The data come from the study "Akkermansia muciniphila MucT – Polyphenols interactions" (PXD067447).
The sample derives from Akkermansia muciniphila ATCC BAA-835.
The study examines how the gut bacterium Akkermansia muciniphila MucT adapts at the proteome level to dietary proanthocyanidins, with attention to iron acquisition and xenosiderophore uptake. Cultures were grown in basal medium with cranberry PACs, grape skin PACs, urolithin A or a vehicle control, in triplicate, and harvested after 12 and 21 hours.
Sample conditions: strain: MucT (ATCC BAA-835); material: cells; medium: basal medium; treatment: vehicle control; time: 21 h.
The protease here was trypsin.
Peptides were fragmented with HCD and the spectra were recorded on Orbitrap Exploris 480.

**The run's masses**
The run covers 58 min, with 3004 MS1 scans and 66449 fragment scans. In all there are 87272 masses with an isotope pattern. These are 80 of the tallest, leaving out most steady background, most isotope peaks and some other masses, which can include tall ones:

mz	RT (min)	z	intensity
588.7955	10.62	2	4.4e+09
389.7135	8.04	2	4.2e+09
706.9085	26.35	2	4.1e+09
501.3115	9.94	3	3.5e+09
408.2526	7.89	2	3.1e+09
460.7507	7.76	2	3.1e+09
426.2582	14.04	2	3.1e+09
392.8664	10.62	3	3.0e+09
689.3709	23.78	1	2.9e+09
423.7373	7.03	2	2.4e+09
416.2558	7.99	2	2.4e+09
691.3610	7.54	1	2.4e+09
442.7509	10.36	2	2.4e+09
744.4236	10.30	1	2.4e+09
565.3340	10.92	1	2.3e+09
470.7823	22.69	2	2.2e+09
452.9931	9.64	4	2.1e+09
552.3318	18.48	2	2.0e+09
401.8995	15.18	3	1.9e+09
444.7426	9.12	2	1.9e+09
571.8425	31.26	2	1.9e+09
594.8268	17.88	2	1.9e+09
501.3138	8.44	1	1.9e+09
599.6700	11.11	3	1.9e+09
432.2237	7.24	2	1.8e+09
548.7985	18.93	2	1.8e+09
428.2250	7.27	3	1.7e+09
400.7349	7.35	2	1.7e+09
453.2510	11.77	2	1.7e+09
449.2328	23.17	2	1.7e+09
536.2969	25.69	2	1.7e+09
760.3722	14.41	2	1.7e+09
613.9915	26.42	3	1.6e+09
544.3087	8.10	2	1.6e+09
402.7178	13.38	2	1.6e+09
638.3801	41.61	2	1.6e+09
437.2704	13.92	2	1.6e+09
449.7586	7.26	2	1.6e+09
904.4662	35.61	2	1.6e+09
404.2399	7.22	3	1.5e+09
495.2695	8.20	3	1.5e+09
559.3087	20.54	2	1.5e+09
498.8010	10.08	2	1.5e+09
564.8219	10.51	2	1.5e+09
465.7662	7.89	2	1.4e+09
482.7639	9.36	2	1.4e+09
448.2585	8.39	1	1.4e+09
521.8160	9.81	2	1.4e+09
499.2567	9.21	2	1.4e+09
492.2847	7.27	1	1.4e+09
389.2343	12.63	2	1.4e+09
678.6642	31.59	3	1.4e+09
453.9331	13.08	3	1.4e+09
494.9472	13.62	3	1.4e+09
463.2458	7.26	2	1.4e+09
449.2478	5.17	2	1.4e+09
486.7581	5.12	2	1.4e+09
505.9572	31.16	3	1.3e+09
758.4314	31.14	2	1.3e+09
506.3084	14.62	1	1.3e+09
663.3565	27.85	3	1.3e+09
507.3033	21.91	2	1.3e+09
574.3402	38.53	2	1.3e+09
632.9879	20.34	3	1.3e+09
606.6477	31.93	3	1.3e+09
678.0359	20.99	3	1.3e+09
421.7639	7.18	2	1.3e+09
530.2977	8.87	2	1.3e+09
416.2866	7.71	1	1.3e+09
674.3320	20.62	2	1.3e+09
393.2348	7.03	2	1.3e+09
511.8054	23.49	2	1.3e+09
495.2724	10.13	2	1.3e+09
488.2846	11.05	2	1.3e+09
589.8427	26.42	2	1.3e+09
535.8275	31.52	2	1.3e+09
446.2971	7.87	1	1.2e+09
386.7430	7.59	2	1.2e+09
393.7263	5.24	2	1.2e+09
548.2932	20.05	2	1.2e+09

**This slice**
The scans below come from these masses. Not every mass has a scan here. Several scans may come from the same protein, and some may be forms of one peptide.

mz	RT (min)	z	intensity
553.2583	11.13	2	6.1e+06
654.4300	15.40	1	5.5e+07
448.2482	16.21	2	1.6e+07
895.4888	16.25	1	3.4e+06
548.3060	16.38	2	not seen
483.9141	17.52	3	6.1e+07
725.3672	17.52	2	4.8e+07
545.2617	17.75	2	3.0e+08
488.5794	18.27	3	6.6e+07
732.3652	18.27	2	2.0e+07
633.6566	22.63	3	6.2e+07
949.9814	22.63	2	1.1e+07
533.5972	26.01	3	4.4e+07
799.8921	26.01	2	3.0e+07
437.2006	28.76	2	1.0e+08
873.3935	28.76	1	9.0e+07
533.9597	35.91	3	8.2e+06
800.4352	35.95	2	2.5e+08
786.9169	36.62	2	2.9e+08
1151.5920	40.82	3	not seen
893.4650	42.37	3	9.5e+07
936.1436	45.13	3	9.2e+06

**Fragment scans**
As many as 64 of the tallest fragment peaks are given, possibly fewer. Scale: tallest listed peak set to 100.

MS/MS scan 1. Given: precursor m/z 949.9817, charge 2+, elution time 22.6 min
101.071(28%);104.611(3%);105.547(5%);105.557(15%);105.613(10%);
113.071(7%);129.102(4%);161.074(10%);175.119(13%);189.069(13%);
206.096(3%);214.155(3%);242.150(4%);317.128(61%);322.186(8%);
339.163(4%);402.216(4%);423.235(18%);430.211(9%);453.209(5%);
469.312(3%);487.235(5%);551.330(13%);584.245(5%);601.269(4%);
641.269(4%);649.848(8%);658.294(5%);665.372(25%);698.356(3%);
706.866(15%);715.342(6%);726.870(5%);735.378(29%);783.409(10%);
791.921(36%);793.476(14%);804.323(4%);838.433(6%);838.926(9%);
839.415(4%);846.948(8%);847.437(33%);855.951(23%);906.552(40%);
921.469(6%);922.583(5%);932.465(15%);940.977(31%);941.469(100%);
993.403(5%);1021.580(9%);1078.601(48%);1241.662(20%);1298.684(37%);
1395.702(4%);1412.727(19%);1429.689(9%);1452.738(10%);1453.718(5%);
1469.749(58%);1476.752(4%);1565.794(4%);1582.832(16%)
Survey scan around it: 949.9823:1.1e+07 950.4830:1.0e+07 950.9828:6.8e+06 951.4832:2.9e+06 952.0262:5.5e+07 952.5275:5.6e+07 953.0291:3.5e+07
Candidate peptides:
  GMQLGNGYGDLKNKTFR (99%)
From: Alanine--glyoxylate transaminase (Amuc_0703, B2UQ05)
Ion assignments:
175.12	y1+
322.19	y2+
423.24	y3+
551.33	y4+
665.37	y5+
906.55	y7+
1021.58	y8+
1078.60	y9+
1241.66	y10+
1298.68	y11+
649.85	y11++
1412.73	y12+
706.87	y12++
1469.75	y13+
735.38	y13++
1582.83	y14+
791.92	y14++
855.95	y15++
921.47	y16++
189.07	b2+
317.13	b3+
430.21	b4+
487.24	b5+
658.29	b7+
993.40	b10+
1395.70	y12-NH3+
698.36	y12-NH3++
726.87	y13-NH3++
1565.79	y14-NH3+
783.41	y14-NH3++
846.95	y15-H2O++
847.44	y15-NH3++
584.25	b6-NH3+
641.27	b7-NH3+
161.07	a2+
402.22	a4+
940.98	p-H2O++
941.47	p-NH3++
214.16	internal QL-CO
242.15	internal QL
101.07	immonium Q

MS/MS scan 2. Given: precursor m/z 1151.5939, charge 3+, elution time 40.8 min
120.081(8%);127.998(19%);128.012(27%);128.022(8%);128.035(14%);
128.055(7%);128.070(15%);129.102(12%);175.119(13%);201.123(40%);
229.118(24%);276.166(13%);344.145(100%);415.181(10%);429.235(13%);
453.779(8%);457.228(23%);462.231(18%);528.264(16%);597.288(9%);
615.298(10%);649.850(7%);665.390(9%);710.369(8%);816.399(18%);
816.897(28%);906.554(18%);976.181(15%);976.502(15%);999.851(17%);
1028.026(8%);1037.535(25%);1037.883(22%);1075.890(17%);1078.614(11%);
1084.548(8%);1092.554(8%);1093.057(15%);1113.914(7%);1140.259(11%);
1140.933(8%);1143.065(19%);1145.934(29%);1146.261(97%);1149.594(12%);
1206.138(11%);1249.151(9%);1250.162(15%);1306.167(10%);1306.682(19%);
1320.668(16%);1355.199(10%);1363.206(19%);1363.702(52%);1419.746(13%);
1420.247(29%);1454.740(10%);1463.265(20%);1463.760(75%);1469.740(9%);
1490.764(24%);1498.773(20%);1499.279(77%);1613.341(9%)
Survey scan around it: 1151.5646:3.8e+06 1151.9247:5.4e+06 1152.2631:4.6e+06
Relative to scan 1, this peptide measures about 1553.81 Da heavier. Recurring here: that scan's y1+, y7+, y9+, y11++ and y13+.
Candidate peptides:
  DIDIASLNNSLIERGMQLGNGYGDLKNKTFR (99%)
From: Alanine--glyoxylate transaminase (Amuc_0703, B2UQ05)
Ion assignments:
175.12	y1+
276.17	y4++
906.55	y7+
453.78	y7++
1078.61	y9+
649.85	y11++
1469.74	y13+
1028.03	y18++
1092.55	y19++
1249.15	y22++
1306.17	y23++
1363.21	y24++
1419.75	y25++
1463.27	y26++
1498.77	y27++
229.12	b2+
344.15	b3+
457.23	b4+
528.26	b5+
615.30	b6+
1454.74	y26-NH3++
597.29	b6-H2O+
710.37	b7-H2O+
201.12	a2+
429.24	a4+
1145.93	p-NH3+++
120.08	immonium F
1093.06	y19++ iso1
1146.26	p-NH3+++ iso1
1363.70	y24++ iso1
1420.25	y25++ iso1

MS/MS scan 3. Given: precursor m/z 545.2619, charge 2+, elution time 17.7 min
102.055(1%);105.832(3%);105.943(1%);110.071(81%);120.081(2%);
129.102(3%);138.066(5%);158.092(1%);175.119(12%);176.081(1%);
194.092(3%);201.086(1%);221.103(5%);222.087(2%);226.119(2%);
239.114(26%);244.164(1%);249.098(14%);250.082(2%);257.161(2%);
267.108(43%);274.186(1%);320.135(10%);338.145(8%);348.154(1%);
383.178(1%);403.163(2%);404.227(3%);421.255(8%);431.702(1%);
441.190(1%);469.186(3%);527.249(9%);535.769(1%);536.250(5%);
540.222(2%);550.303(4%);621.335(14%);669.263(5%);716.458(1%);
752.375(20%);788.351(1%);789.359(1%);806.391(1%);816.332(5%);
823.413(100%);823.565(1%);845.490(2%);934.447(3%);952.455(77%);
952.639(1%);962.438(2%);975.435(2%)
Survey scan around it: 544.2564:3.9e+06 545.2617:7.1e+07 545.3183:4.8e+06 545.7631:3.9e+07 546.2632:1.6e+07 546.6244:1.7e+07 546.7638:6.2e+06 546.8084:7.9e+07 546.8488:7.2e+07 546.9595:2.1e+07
Candidate peptides:
  HEAMAEFVR (99%)
From: Alanine--glyoxylate transaminase (Amuc_0703, B2UQ05)
Ion assignments:
175.12	y1+
274.19	y2+
421.26	y3+
550.30	y4+
621.34	y5+
752.38	y6+
823.41	y7+
952.46	y8+
267.11	b2+
338.15	b3+
469.19	b4+
540.22	b5+
669.26	b6+
816.33	b7+
158.09	y1-NH3+
257.16	y2-NH3+
404.23	y3-NH3+
806.39	y7-NH3+
934.45	y8-H2O+
249.10	b2-H2O+
320.14	b3-H2O+
239.11	a2+
441.19	a4+
536.25	p-H2O++
201.09	internal EA
348.15	internal AEF
403.16	internal EAMA
102.06	immonium E
110.07	immonium H
120.08	immonium F

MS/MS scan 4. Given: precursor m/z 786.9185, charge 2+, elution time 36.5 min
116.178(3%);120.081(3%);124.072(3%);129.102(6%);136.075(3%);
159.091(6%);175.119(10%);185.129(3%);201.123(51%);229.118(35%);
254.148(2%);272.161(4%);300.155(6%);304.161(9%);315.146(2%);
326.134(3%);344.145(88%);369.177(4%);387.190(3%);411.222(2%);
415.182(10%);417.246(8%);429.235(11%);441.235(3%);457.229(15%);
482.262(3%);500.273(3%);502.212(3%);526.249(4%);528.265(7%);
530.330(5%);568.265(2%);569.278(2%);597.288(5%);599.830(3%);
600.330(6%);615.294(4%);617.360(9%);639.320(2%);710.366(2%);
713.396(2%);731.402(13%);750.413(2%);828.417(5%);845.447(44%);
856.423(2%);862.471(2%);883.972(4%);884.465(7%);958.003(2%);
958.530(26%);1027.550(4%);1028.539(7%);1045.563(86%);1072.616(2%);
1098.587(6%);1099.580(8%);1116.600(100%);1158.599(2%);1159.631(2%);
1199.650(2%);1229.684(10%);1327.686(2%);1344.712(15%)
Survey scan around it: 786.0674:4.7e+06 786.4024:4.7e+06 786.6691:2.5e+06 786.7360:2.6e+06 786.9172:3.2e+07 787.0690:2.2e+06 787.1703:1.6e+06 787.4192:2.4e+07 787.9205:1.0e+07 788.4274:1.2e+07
Compared with scan 2, the neutral mass is about 1879.94 Da lighter. Shared peaks include scan 2's b2+, b3+, b4+, b5+, b6+ and y1+.
Candidate peptides:
  DIDIASLNNSLIER (99%)
From: Alanine--glyoxylate transaminase (Amuc_0703, B2UQ05)
Ion assignments:
175.12	y1+
304.16	y2+
417.25	y3+
530.33	y4+
617.36	y5+
731.40	y6+
845.45	y7+
958.53	y8+
1045.56	y9+
1116.60	y10+
1229.68	y11+
1344.71	y12+
229.12	b2+
344.15	b3+
457.23	b4+
528.27	b5+
615.29	b6+
600.33	y5-NH3+
713.40	y6-H2O+
828.42	y7-NH3+
1027.55	y9-H2O+
1028.54	y9-NH3+
1098.59	y10-H2O+
1099.58	y10-NH3+
1327.69	y12-NH3+
326.13	b3-H2O+
597.29	b6-H2O+
710.37	b7-H2O+
201.12	a2+
429.24	a4+
500.27	a5+
185.13	internal IA
254.15	internal IAS-H2O
272.16	internal IAS
300.16	internal DIA
387.19	internal DIAS

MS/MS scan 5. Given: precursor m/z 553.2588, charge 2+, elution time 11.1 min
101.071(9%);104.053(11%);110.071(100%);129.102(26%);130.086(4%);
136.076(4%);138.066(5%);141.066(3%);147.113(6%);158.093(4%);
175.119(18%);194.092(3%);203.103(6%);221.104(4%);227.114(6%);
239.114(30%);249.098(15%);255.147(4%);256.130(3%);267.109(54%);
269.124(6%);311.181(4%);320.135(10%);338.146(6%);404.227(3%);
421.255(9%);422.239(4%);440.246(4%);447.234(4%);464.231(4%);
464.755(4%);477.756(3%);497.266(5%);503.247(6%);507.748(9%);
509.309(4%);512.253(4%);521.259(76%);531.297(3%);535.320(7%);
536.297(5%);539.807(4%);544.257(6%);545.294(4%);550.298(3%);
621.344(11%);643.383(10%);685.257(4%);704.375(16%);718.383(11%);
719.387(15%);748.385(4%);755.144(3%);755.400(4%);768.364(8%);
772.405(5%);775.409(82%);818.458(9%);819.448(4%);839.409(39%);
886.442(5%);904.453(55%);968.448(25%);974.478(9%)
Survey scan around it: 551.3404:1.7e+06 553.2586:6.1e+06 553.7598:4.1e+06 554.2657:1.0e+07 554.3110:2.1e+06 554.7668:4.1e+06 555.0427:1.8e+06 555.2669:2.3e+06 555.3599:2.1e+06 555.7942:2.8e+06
Relative to scan 3, the neutral mass is about 15.99 Da heavier. The peaks in common include that scan's b2+, b3+, y1+, y3+ and y4+. Moved by the same mass: that scan's b6+ to 685.26, y6+ to 768.36, y7+ to 839.41, y8+ to 968.45.
Candidate peptides:
  HEAM[+15.9949]AEFVR (99%)
From: Alanine--glyoxylate transaminase (Amuc_0703, B2UQ05)
Ion assignments:
175.12	y1+
421.26	y3+
550.30	y4+
768.36	y6+
839.41	y7+
968.45	y8+
267.11	b2+
338.15	b3+
685.26	b6+
158.09	y1-NH3+
404.23	y3-NH3+
704.38	y6-CH4SO+
775.41	y7-CH4SO+
904.45	y8-CH4SO+
249.10	b2-H2O+
320.14	b3-H2O+
239.11	a2+
521.26	p-CH4SO++
544.26	p-H2O++
104.05	immonium M
110.07	immonium H

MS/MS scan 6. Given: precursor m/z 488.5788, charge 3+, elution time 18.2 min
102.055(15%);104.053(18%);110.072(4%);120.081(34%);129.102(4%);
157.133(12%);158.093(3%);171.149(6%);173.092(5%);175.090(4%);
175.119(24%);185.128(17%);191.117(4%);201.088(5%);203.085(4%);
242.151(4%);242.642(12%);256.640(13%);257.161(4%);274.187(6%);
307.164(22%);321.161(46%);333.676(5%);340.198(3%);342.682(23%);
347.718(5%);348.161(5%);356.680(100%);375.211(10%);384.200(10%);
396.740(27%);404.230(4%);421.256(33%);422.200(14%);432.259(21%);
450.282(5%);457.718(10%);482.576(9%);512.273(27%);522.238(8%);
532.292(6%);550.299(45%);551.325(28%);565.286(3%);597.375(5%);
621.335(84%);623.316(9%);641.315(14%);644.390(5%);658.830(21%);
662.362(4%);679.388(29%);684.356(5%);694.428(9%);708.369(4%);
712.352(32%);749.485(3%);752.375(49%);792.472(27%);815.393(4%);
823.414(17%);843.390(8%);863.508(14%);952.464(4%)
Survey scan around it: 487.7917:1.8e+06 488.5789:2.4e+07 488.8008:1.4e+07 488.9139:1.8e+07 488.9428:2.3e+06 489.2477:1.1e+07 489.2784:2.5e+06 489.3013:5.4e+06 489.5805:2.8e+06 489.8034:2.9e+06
Relative to scan 3, the neutral mass is about 374.21 Da heavier. Shared peaks include that scan's y1+, y2+, y3+, y4+, y5+, y6+, y7+ and y8+. Moved by the same mass: scan 3's b2+ to 641.32 (b5+ here), b3+ to 712.35 (b6+ here), b4+ to 843.39 (b7+ here).
Candidate peptides:
  FARHEAMAEFVR (99%)
From: Alanine--glyoxylate transaminase (Amuc_0703, B2UQ05)
Ion assignments:
175.12	y1+
274.19	y2+
421.26	y3+
550.30	y4+
621.34	y5+
752.38	y6+
823.41	y7+
952.46	y8+
623.32	y10++
658.83	y11++
375.21	b3+
512.27	b4+
256.64	b4++
641.32	b5+
321.16	b5++
712.35	b6+
356.68	b6++
843.39	b7+
422.20	b7++
457.72	b8++
522.24	b9++
158.09	y1-NH3+
257.16	y2-NH3+
404.23	y3-NH3+
532.29	y4-H2O+
191.12	a2+
684.36	a6+
815.39	a7+
482.58	p-H2O+++
173.09	internal EA-CO
175.09	internal AM-CO
201.09	internal EA
203.09	internal AM
102.06	immonium E
104.05	immonium M
110.07	immonium H
120.08	immonium F
Probable co-eluting peptide: LALQTFKR/2 at m/z 488.80, with b2+ 185.13, y3+ 450.28, y5+ 679.39, y6+ 792.47, y7+ 863.51

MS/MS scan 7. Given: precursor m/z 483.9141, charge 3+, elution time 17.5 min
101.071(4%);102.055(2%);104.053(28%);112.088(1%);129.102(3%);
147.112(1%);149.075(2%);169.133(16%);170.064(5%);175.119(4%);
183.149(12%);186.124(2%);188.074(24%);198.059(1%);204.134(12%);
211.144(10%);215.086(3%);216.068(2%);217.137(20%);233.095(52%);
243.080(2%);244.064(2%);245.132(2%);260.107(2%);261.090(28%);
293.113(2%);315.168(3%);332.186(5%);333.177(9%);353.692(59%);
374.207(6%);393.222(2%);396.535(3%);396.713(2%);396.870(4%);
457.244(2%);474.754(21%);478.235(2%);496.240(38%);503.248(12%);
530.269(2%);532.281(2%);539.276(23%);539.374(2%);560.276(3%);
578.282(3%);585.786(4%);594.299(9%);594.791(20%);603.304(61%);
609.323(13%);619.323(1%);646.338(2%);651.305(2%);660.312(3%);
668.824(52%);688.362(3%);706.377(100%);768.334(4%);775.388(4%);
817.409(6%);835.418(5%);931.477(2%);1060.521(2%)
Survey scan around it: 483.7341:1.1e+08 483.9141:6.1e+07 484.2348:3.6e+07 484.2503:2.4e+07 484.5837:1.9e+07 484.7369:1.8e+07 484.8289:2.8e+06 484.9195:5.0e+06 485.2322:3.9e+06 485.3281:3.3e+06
Candidate peptides:
  IMQEGVENRFAR (99%)
From: Alanine--glyoxylate transaminase (Amuc_0703, B2UQ05)
Ion assignments:
175.12	y1+
393.22	y3+
332.19	y5++
396.71	y6++
474.75	y8++
539.28	y9++
603.30	y10++
668.82	y11++
245.13	b2+
646.34	y5-NH3+
775.39	y6-NH3+
931.48	y8-NH3+
1060.52	y9-NH3+
530.27	y9-H2O++
594.30	y10-H2O++
594.79	y10-NH3++
660.31	y11-NH3++
217.14	a2+
478.24	p-NH3+++
101.07	immonium Q
102.06	immonium E
104.05	immonium M
112.09	immonium R-NH3
Probable co-eluting peptide: MEPIYEGK/2 at m/z 483.73, with y1+ 147.11, y2+ 204.13, b2+ 261.09, y3+ 333.18, y4+ 496.24, y5+ 609.32, y6+ 706.38, y7+ 835.42

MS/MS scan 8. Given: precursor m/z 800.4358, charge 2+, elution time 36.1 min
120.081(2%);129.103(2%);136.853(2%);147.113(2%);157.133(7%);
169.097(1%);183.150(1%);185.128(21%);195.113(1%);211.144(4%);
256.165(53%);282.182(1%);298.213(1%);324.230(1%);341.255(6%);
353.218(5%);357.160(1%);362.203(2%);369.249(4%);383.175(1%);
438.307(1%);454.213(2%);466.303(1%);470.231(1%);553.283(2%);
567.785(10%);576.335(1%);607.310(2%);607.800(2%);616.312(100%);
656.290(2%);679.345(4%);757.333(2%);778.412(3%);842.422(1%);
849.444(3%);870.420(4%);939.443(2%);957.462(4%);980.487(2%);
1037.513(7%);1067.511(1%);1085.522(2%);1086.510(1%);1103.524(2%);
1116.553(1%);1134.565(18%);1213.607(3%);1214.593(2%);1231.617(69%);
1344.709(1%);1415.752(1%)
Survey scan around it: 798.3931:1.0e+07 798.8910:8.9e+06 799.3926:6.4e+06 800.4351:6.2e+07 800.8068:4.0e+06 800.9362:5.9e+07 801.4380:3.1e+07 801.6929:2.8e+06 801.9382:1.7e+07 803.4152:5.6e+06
Candidate peptides:
  ALALPPGMAVCTLSQK (99%)
From: Alanine--glyoxylate transaminase (Amuc_0703, B2UQ05)
Ion assignments:
147.11	y1+
362.20	y3+
576.34	y5+
679.35	y6+
778.41	y7+
849.44	y8+
980.49	y9+
1037.51	y10+
1134.57	y11+
567.79	y11++
1231.62	y12+
616.31	y12++
1344.71	y13+
185.13	b2+
256.17	b3+
369.25	b4+
466.30	b5+
129.10	y1-H2O+
1116.55	y11-H2O+
1213.61	y12-H2O+
1214.59	y12-NH3+
607.31	y12-H2O++
607.80	y12-NH3++
157.13	a2+
341.26	a4+
438.31	a5+
183.15	internal LP-CO
195.11	internal PP
211.14	internal LP
282.18	internal ALP
298.21	internal LAL
357.16	internal PGMA
383.18	internal PPGM
454.21	internal PPGMA
553.28	internal PPGMAV

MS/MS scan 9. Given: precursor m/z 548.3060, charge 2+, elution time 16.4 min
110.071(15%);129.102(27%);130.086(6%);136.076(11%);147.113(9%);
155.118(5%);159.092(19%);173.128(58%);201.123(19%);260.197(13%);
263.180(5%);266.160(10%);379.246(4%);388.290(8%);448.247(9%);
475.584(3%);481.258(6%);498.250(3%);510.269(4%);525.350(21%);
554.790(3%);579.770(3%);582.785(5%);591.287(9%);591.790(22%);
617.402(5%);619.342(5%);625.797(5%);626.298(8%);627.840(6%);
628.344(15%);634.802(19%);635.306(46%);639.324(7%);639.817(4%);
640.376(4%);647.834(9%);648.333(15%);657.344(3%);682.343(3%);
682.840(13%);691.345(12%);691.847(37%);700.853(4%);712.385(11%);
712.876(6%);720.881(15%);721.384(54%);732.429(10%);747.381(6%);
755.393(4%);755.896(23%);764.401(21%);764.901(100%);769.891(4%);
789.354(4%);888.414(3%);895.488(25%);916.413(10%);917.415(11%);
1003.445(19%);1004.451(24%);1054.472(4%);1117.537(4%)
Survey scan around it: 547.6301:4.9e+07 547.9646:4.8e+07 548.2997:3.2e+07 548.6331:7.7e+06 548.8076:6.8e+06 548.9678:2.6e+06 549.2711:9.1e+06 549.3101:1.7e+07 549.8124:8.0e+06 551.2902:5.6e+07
Candidate peptides:
  SIYDTIQKK (98%)
From: Alanine--glyoxylate transaminase (Amuc_0703, B2UQ05)
Ion assignments:
147.11	y1+
617.40	y5+
732.43	y6+
895.49	y7+
448.25	y7++
201.12	b2+
129.10	y1-H2O+
130.09	y1-NH3+
173.13	a2+
136.08	immonium Y

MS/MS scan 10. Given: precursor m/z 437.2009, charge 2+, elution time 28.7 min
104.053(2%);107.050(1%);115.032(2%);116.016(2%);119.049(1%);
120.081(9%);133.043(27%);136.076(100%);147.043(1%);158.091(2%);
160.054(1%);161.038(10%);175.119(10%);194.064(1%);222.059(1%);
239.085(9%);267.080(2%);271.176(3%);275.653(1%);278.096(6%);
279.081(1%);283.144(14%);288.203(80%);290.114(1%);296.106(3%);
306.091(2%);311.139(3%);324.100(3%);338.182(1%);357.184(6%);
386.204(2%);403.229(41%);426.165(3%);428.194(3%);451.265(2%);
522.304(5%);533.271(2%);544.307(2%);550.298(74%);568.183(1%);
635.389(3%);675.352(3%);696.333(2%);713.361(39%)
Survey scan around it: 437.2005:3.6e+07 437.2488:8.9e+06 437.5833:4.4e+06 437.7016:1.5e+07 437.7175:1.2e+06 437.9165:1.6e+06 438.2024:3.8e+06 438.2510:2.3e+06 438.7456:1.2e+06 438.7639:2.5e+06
Candidate peptides:
  GCYFDLR (99%)
From: Alanine--glyoxylate transaminase (Amuc_0703, B2UQ05)
Ion assignments:
175.12	y1+
288.20	y2+
403.23	y3+
550.30	y4+
275.65	y4++
713.36	y5+
357.18	y5++
161.04	b2+
324.10	b3+
158.09	y1-NH3+
271.18	y2-NH3+
386.20	y3-NH3+
533.27	y4-NH3+
696.33	y5-NH3+
306.09	b3-H2O+
568.18	b5-H2O+
133.04	a2+
296.11	a3+
428.19	p-H2O++
239.09	internal CY-CO
267.08	internal CY
283.14	internal YF-CO
311.14	internal YF
426.17	internal YFD
120.08	immonium F
136.08	immonium Y
Probable co-eluting peptide: KSLSGAMLALYR/3 at m/z 437.25, with y2+ 338.18, y3+ 451.27, y4+ 522.30, b6+ 544.31, y5+ 635.39, b7+ 675.35

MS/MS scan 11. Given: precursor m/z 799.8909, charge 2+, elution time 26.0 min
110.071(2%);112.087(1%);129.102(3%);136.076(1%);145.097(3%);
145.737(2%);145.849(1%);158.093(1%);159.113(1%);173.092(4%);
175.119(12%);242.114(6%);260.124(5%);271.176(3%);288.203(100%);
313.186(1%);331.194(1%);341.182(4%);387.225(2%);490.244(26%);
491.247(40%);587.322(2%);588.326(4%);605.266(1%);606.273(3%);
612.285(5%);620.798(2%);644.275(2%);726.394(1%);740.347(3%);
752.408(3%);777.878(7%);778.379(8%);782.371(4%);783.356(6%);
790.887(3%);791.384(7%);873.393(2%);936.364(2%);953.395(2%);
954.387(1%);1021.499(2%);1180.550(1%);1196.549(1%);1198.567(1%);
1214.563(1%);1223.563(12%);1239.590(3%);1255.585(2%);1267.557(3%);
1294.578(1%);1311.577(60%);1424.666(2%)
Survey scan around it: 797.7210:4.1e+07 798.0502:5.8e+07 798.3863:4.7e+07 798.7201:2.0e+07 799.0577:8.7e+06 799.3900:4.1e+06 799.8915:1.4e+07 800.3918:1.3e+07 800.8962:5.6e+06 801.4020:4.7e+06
Candidate peptides:
  TASVPNRGCYFDLR (99%)
From: Alanine--glyoxylate transaminase (Amuc_0703, B2UQ05)
Ion assignments:
175.12	y1+
288.20	y2+
873.39	y7+
620.80	y10++
173.09	b2+
260.12	b3+
726.39	b7+
1196.55	b11+
1311.58	b12+
1424.67	b13+
158.09	y1-NH3+
271.18	y2-NH3+
1223.56	y10-NH3+
612.29	y10-NH3++
242.11	b3-H2O+
341.18	b4-H2O+
145.10	a2+
790.89	p-H2O++
791.38	p-NH3++
112.09	immonium R-NH3
136.08	immonium Y

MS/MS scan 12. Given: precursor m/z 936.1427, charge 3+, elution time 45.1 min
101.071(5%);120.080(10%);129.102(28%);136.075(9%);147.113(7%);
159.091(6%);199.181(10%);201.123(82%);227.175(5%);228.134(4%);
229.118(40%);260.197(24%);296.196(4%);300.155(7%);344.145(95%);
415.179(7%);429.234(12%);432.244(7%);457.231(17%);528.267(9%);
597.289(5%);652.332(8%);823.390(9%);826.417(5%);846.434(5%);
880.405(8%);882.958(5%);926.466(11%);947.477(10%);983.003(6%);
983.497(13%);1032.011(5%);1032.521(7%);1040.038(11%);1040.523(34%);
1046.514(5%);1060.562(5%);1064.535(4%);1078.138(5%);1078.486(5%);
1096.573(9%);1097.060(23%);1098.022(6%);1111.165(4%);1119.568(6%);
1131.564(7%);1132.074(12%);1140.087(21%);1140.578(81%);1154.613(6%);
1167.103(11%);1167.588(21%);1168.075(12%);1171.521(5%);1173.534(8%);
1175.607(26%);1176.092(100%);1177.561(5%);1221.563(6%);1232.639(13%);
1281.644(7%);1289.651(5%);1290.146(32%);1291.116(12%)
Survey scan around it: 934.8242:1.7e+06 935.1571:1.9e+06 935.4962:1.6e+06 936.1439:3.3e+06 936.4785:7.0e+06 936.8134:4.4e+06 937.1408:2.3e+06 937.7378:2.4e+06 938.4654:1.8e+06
Against scan 2, this peptide measures about 646.35 Da lighter. The peaks in common include that scan's b2+, b3+, b4+ and b5+. Shifted by that mass, divided by the ion's charge: scan 2's y7+ to 260.20 (y2+ here), y13+ to 823.39 (y8+ here), y23++ to 983.00 (y18++ here), y24++ to 1040.04 (y19++ here), y25++ to 1096.57 (y20++ here).
Candidate peptides:
  DIDIASLNNSLIERGMQLGNGYGDLK (99%)
From: Alanine--glyoxylate transaminase (Amuc_0703, B2UQ05)
Ion assignments:
147.11	y1+
260.20	y2+
432.24	y4+
652.33	y6+
823.39	y8+
1064.54	y10+
983.00	y18++
1040.04	y19++
1096.57	y20++
1140.09	y21++
1175.61	y22++
1289.65	y24++
229.12	b2+
344.15	b3+
457.23	b4+
528.27	b5+
129.10	y1-H2O+
1046.51	y10-H2O+
1177.56	y11-H2O+
1131.56	y21-NH3++
1167.10	y22-NH3++
597.29	b6-H2O+
983.50	b18-H2O++
1098.02	b21-NH3++
201.12	a2+
429.23	a4+
199.18	internal LI-CO
227.18	internal LI
228.13	internal LN
300.16	internal DIA
101.07	immonium Q
136.08	immonium Y
1132.07	y21-NH3++ iso1

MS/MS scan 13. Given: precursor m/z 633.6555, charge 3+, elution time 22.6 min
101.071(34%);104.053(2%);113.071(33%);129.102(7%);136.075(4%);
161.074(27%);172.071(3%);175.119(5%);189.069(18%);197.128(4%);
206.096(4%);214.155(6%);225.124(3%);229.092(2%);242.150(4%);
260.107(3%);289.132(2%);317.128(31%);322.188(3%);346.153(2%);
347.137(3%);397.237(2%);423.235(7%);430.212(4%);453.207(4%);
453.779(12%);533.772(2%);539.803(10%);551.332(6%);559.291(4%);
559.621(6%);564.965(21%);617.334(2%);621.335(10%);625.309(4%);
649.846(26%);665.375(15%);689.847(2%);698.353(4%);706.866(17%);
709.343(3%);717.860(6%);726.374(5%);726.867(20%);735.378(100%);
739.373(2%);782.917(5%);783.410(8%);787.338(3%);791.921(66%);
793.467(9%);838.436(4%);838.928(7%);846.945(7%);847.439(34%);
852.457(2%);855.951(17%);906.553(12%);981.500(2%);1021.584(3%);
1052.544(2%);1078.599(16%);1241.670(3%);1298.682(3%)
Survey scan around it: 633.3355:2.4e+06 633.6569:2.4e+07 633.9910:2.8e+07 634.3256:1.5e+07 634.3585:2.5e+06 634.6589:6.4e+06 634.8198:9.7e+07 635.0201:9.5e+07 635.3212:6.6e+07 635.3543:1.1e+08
The same neutral mass as scan 1, in a different charge state and at about the same time. Shared peaks include scan 1's y9+, y10+, y11+, y11++, y12++, y13++, y14++ and y15++.
Candidate peptides:
  GMQLGNGYGDLKNKTFR (99%)
From: Alanine--glyoxylate transaminase (Amuc_0703, B2UQ05)
Ion assignments:
175.12	y1+
322.19	y2+
423.24	y3+
551.33	y4+
665.38	y5+
793.47	y6+
397.24	y6++
906.55	y7+
453.78	y7++
1021.58	y8+
1078.60	y9+
539.80	y9++
1241.67	y10+
621.34	y10++
1298.68	y11+
649.85	y11++
706.87	y12++
735.38	y13++
791.92	y14++
855.95	y15++
189.07	b2+
317.13	b3+
430.21	b4+
698.35	y12-NH3++
726.37	y13-H2O++
726.87	y13-NH3++
782.92	y14-H2O++
783.41	y14-NH3++
846.95	y15-H2O++
847.44	y15-NH3++
161.07	a2+
289.13	a3+
172.07	internal GN
214.16	internal QL-CO
229.09	internal GNG
242.15	internal QL
260.11	internal MQ
101.07	immonium Q
104.05	immonium M
136.08	immonium Y

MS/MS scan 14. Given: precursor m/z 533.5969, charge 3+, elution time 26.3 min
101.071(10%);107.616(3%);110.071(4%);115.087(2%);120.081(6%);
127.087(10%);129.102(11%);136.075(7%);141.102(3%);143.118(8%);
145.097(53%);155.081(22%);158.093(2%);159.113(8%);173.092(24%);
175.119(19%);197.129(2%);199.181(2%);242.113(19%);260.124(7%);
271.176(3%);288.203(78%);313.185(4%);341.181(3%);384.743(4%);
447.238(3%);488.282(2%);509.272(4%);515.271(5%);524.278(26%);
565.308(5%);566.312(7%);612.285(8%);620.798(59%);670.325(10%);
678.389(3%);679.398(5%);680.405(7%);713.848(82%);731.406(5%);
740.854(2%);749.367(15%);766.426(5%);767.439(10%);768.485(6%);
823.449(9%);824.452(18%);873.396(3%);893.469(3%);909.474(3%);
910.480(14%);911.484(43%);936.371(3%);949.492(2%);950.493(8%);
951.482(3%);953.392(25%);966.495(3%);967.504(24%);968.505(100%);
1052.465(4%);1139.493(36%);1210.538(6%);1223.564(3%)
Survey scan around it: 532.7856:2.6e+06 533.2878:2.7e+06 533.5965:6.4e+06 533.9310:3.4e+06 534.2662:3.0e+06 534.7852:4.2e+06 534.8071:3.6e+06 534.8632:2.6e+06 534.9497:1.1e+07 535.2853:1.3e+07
The same neutral mass as scan 11, in a different charge state and at about the same time. The peaks in common include scan 11's b2+, b3+, y1+, y2+, y7+ and y10++.
Candidate peptides:
  TASVPNRGCYFDLR (99%)
From: Alanine--glyoxylate transaminase (Amuc_0703, B2UQ05)
Ion assignments:
175.12	y1+
288.20	y2+
873.40	y7+
620.80	y10++
670.33	y11++
713.85	y12++
749.37	y13++
173.09	b2+
260.12	b3+
158.09	y1-NH3+
271.18	y2-NH3+
1223.56	y10-NH3+
612.29	y10-NH3++
740.85	y13-NH3++
155.08	b2-H2O+
242.11	b3-H2O+
341.18	b4-H2O+
145.10	a2+
197.13	internal VP
120.08	immonium F
136.08	immonium Y

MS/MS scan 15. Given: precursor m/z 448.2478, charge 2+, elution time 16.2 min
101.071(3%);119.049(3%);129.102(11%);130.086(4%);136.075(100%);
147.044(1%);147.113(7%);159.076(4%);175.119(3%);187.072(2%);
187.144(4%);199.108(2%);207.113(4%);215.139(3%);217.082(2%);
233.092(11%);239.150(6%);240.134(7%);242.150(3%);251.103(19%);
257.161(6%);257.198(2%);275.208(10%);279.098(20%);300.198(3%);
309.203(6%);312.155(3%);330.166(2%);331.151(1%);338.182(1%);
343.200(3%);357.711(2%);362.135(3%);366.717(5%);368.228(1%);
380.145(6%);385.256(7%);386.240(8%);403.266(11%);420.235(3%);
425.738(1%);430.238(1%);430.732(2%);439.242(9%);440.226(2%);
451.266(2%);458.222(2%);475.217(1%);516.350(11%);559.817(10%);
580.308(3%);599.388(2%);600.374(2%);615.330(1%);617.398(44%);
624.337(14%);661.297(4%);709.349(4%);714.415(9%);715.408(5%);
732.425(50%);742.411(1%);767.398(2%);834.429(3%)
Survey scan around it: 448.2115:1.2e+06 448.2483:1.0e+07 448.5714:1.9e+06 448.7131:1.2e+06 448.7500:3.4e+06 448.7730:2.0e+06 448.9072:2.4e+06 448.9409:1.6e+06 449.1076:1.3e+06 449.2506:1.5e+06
Compared with scan 9, this peptide measures about 200.12 Da lighter. Shared peaks include scan 9's y1+, y5+ and y6+.
Candidate peptides:
  YDTIQKK (99%)
From: Alanine--glyoxylate transaminase (Amuc_0703, B2UQ05)
Ion assignments:
147.11	y1+
275.21	y2+
403.27	y3+
516.35	y4+
617.40	y5+
309.20	y5++
732.43	y6+
366.72	y6++
279.10	b2+
380.15	b3+
129.10	y1-H2O+
130.09	y1-NH3+
257.20	y2-H2O+
385.26	y3-H2O+
386.24	y3-NH3+
599.39	y5-H2O+
600.37	y5-NH3+
300.20	y5-H2O++
714.42	y6-H2O+
357.71	y6-H2O++
362.14	b3-H2O+
475.22	b4-H2O+
251.10	a2+
439.24	p-H2O++
187.14	internal TI-CO
215.14	internal TI
217.08	internal DT
242.15	internal IQ
257.16	internal QK
312.16	internal DTI-H2O
330.17	internal DTI
343.20	internal TIQ
458.22	internal DTIQ
101.07	immonium Q
136.08	immonium Y

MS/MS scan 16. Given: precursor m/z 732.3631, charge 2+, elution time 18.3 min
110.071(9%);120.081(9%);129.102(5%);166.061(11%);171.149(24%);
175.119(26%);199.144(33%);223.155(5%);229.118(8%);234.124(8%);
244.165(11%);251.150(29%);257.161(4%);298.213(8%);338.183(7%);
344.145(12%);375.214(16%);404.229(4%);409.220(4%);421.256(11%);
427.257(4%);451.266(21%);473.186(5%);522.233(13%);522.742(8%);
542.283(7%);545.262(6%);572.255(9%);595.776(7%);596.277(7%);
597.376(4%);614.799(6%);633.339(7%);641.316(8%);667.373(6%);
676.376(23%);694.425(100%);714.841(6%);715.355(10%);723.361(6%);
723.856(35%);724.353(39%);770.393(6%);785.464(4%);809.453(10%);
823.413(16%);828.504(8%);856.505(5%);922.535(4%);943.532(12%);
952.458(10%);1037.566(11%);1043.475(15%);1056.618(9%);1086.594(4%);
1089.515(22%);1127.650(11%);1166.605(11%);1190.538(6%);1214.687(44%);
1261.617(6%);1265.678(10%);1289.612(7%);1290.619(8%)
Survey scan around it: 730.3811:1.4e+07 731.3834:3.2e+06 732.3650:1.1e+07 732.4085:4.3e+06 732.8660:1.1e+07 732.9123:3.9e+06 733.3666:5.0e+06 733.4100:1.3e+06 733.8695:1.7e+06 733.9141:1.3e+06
Same neutral mass as scan 6, in a different charge state and at about the same time. The peaks in common include scan 6's b3+, b5+, y1+, y3+, y7+ and y8+.
Candidate peptides:
  FARHEAMAEFVR (99%)
From: Alanine--glyoxylate transaminase (Amuc_0703, B2UQ05)
Ion assignments:
175.12	y1+
421.26	y3+
823.41	y7+
952.46	y8+
1089.52	y9+
545.26	y9++
375.21	b3+
641.32	b5+
1043.48	b9+
1190.54	b10+
595.78	b10++
1289.61	b11+
257.16	y2-NH3+
404.23	y3-NH3+
614.80	y10-NH3++
1261.62	a11+
723.36	p-H2O++
723.86	p-NH3++
110.07	immonium H
120.08	immonium F
596.28	b10++ iso1
724.35	p-NH3++ iso1
1290.62	b11+ iso1
Probable co-eluting peptide: IHSAIDALNAGVRK/2 at m/z 732.92, with b2+ 251.15, b3+ 338.18, b4+ 409.22, y8+ 828.50, y9+ 943.53, y10+ 1056.62, y11+ 1127.65, y12+ 1214.69

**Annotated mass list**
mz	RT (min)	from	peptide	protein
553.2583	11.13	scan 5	HEAM[+15.9949]AEFVR	Alanine--glyoxylate transaminase (B2UQ05)
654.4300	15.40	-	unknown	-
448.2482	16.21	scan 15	YDTIQKK	Alanine--glyoxylate transaminase (B2UQ05)
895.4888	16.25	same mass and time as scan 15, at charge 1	YDTIQKK	Alanine--glyoxylate transaminase (B2UQ05)
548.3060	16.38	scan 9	SIYDTIQKK	Alanine--glyoxylate transaminase (B2UQ05)
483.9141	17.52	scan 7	IMQEGVENRFAR	Alanine--glyoxylate transaminase (B2UQ05)
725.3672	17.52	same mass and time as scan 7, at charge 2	IMQEGVENRFAR	Alanine--glyoxylate transaminase (B2UQ05)
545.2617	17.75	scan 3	HEAMAEFVR	Alanine--glyoxylate transaminase (B2UQ05)
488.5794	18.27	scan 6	FARHEAMAEFVR	Alanine--glyoxylate transaminase (B2UQ05)
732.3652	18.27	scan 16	FARHEAMAEFVR	Alanine--glyoxylate transaminase (B2UQ05)
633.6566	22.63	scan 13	GMQLGNGYGDLKNKTFR	Alanine--glyoxylate transaminase (B2UQ05)
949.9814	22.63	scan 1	GMQLGNGYGDLKNKTFR	Alanine--glyoxylate transaminase (B2UQ05)
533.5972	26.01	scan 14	TASVPNRGCYFDLR	Alanine--glyoxylate transaminase (B2UQ05)
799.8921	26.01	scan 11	TASVPNRGCYFDLR	Alanine--glyoxylate transaminase (B2UQ05)
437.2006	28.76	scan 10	GCYFDLR	Alanine--glyoxylate transaminase (B2UQ05)
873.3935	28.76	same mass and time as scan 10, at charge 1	GCYFDLR	Alanine--glyoxylate transaminase (B2UQ05)
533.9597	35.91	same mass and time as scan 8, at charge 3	ALALPPGMAVCTLSQK	Alanine--glyoxylate transaminase (B2UQ05)
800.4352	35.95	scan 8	ALALPPGMAVCTLSQK	Alanine--glyoxylate transaminase (B2UQ05)
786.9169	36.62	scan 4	DIDIASLNNSLIER	Alanine--glyoxylate transaminase (B2UQ05)
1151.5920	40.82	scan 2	DIDIASLNNSLIERGMQLGNGYGDLKNKTFR	Alanine--glyoxylate transaminase (B2UQ05)
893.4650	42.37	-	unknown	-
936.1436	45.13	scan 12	DIDIASLNNSLIERGMQLGNGYGDLK	Alanine--glyoxylate transaminase (B2UQ05)

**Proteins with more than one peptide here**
- Scans 1, 2, 3, 4, 5, 6, 7, 8, 9, 10, 11, 12, 13, 14, 15 and 16: 12 peptides of Alanine--glyoxylate transaminase (Amuc_0703, B2UQ05). These scans cover residues 188-203, 208-230, 253-273 and 301-331 of its 357 residues.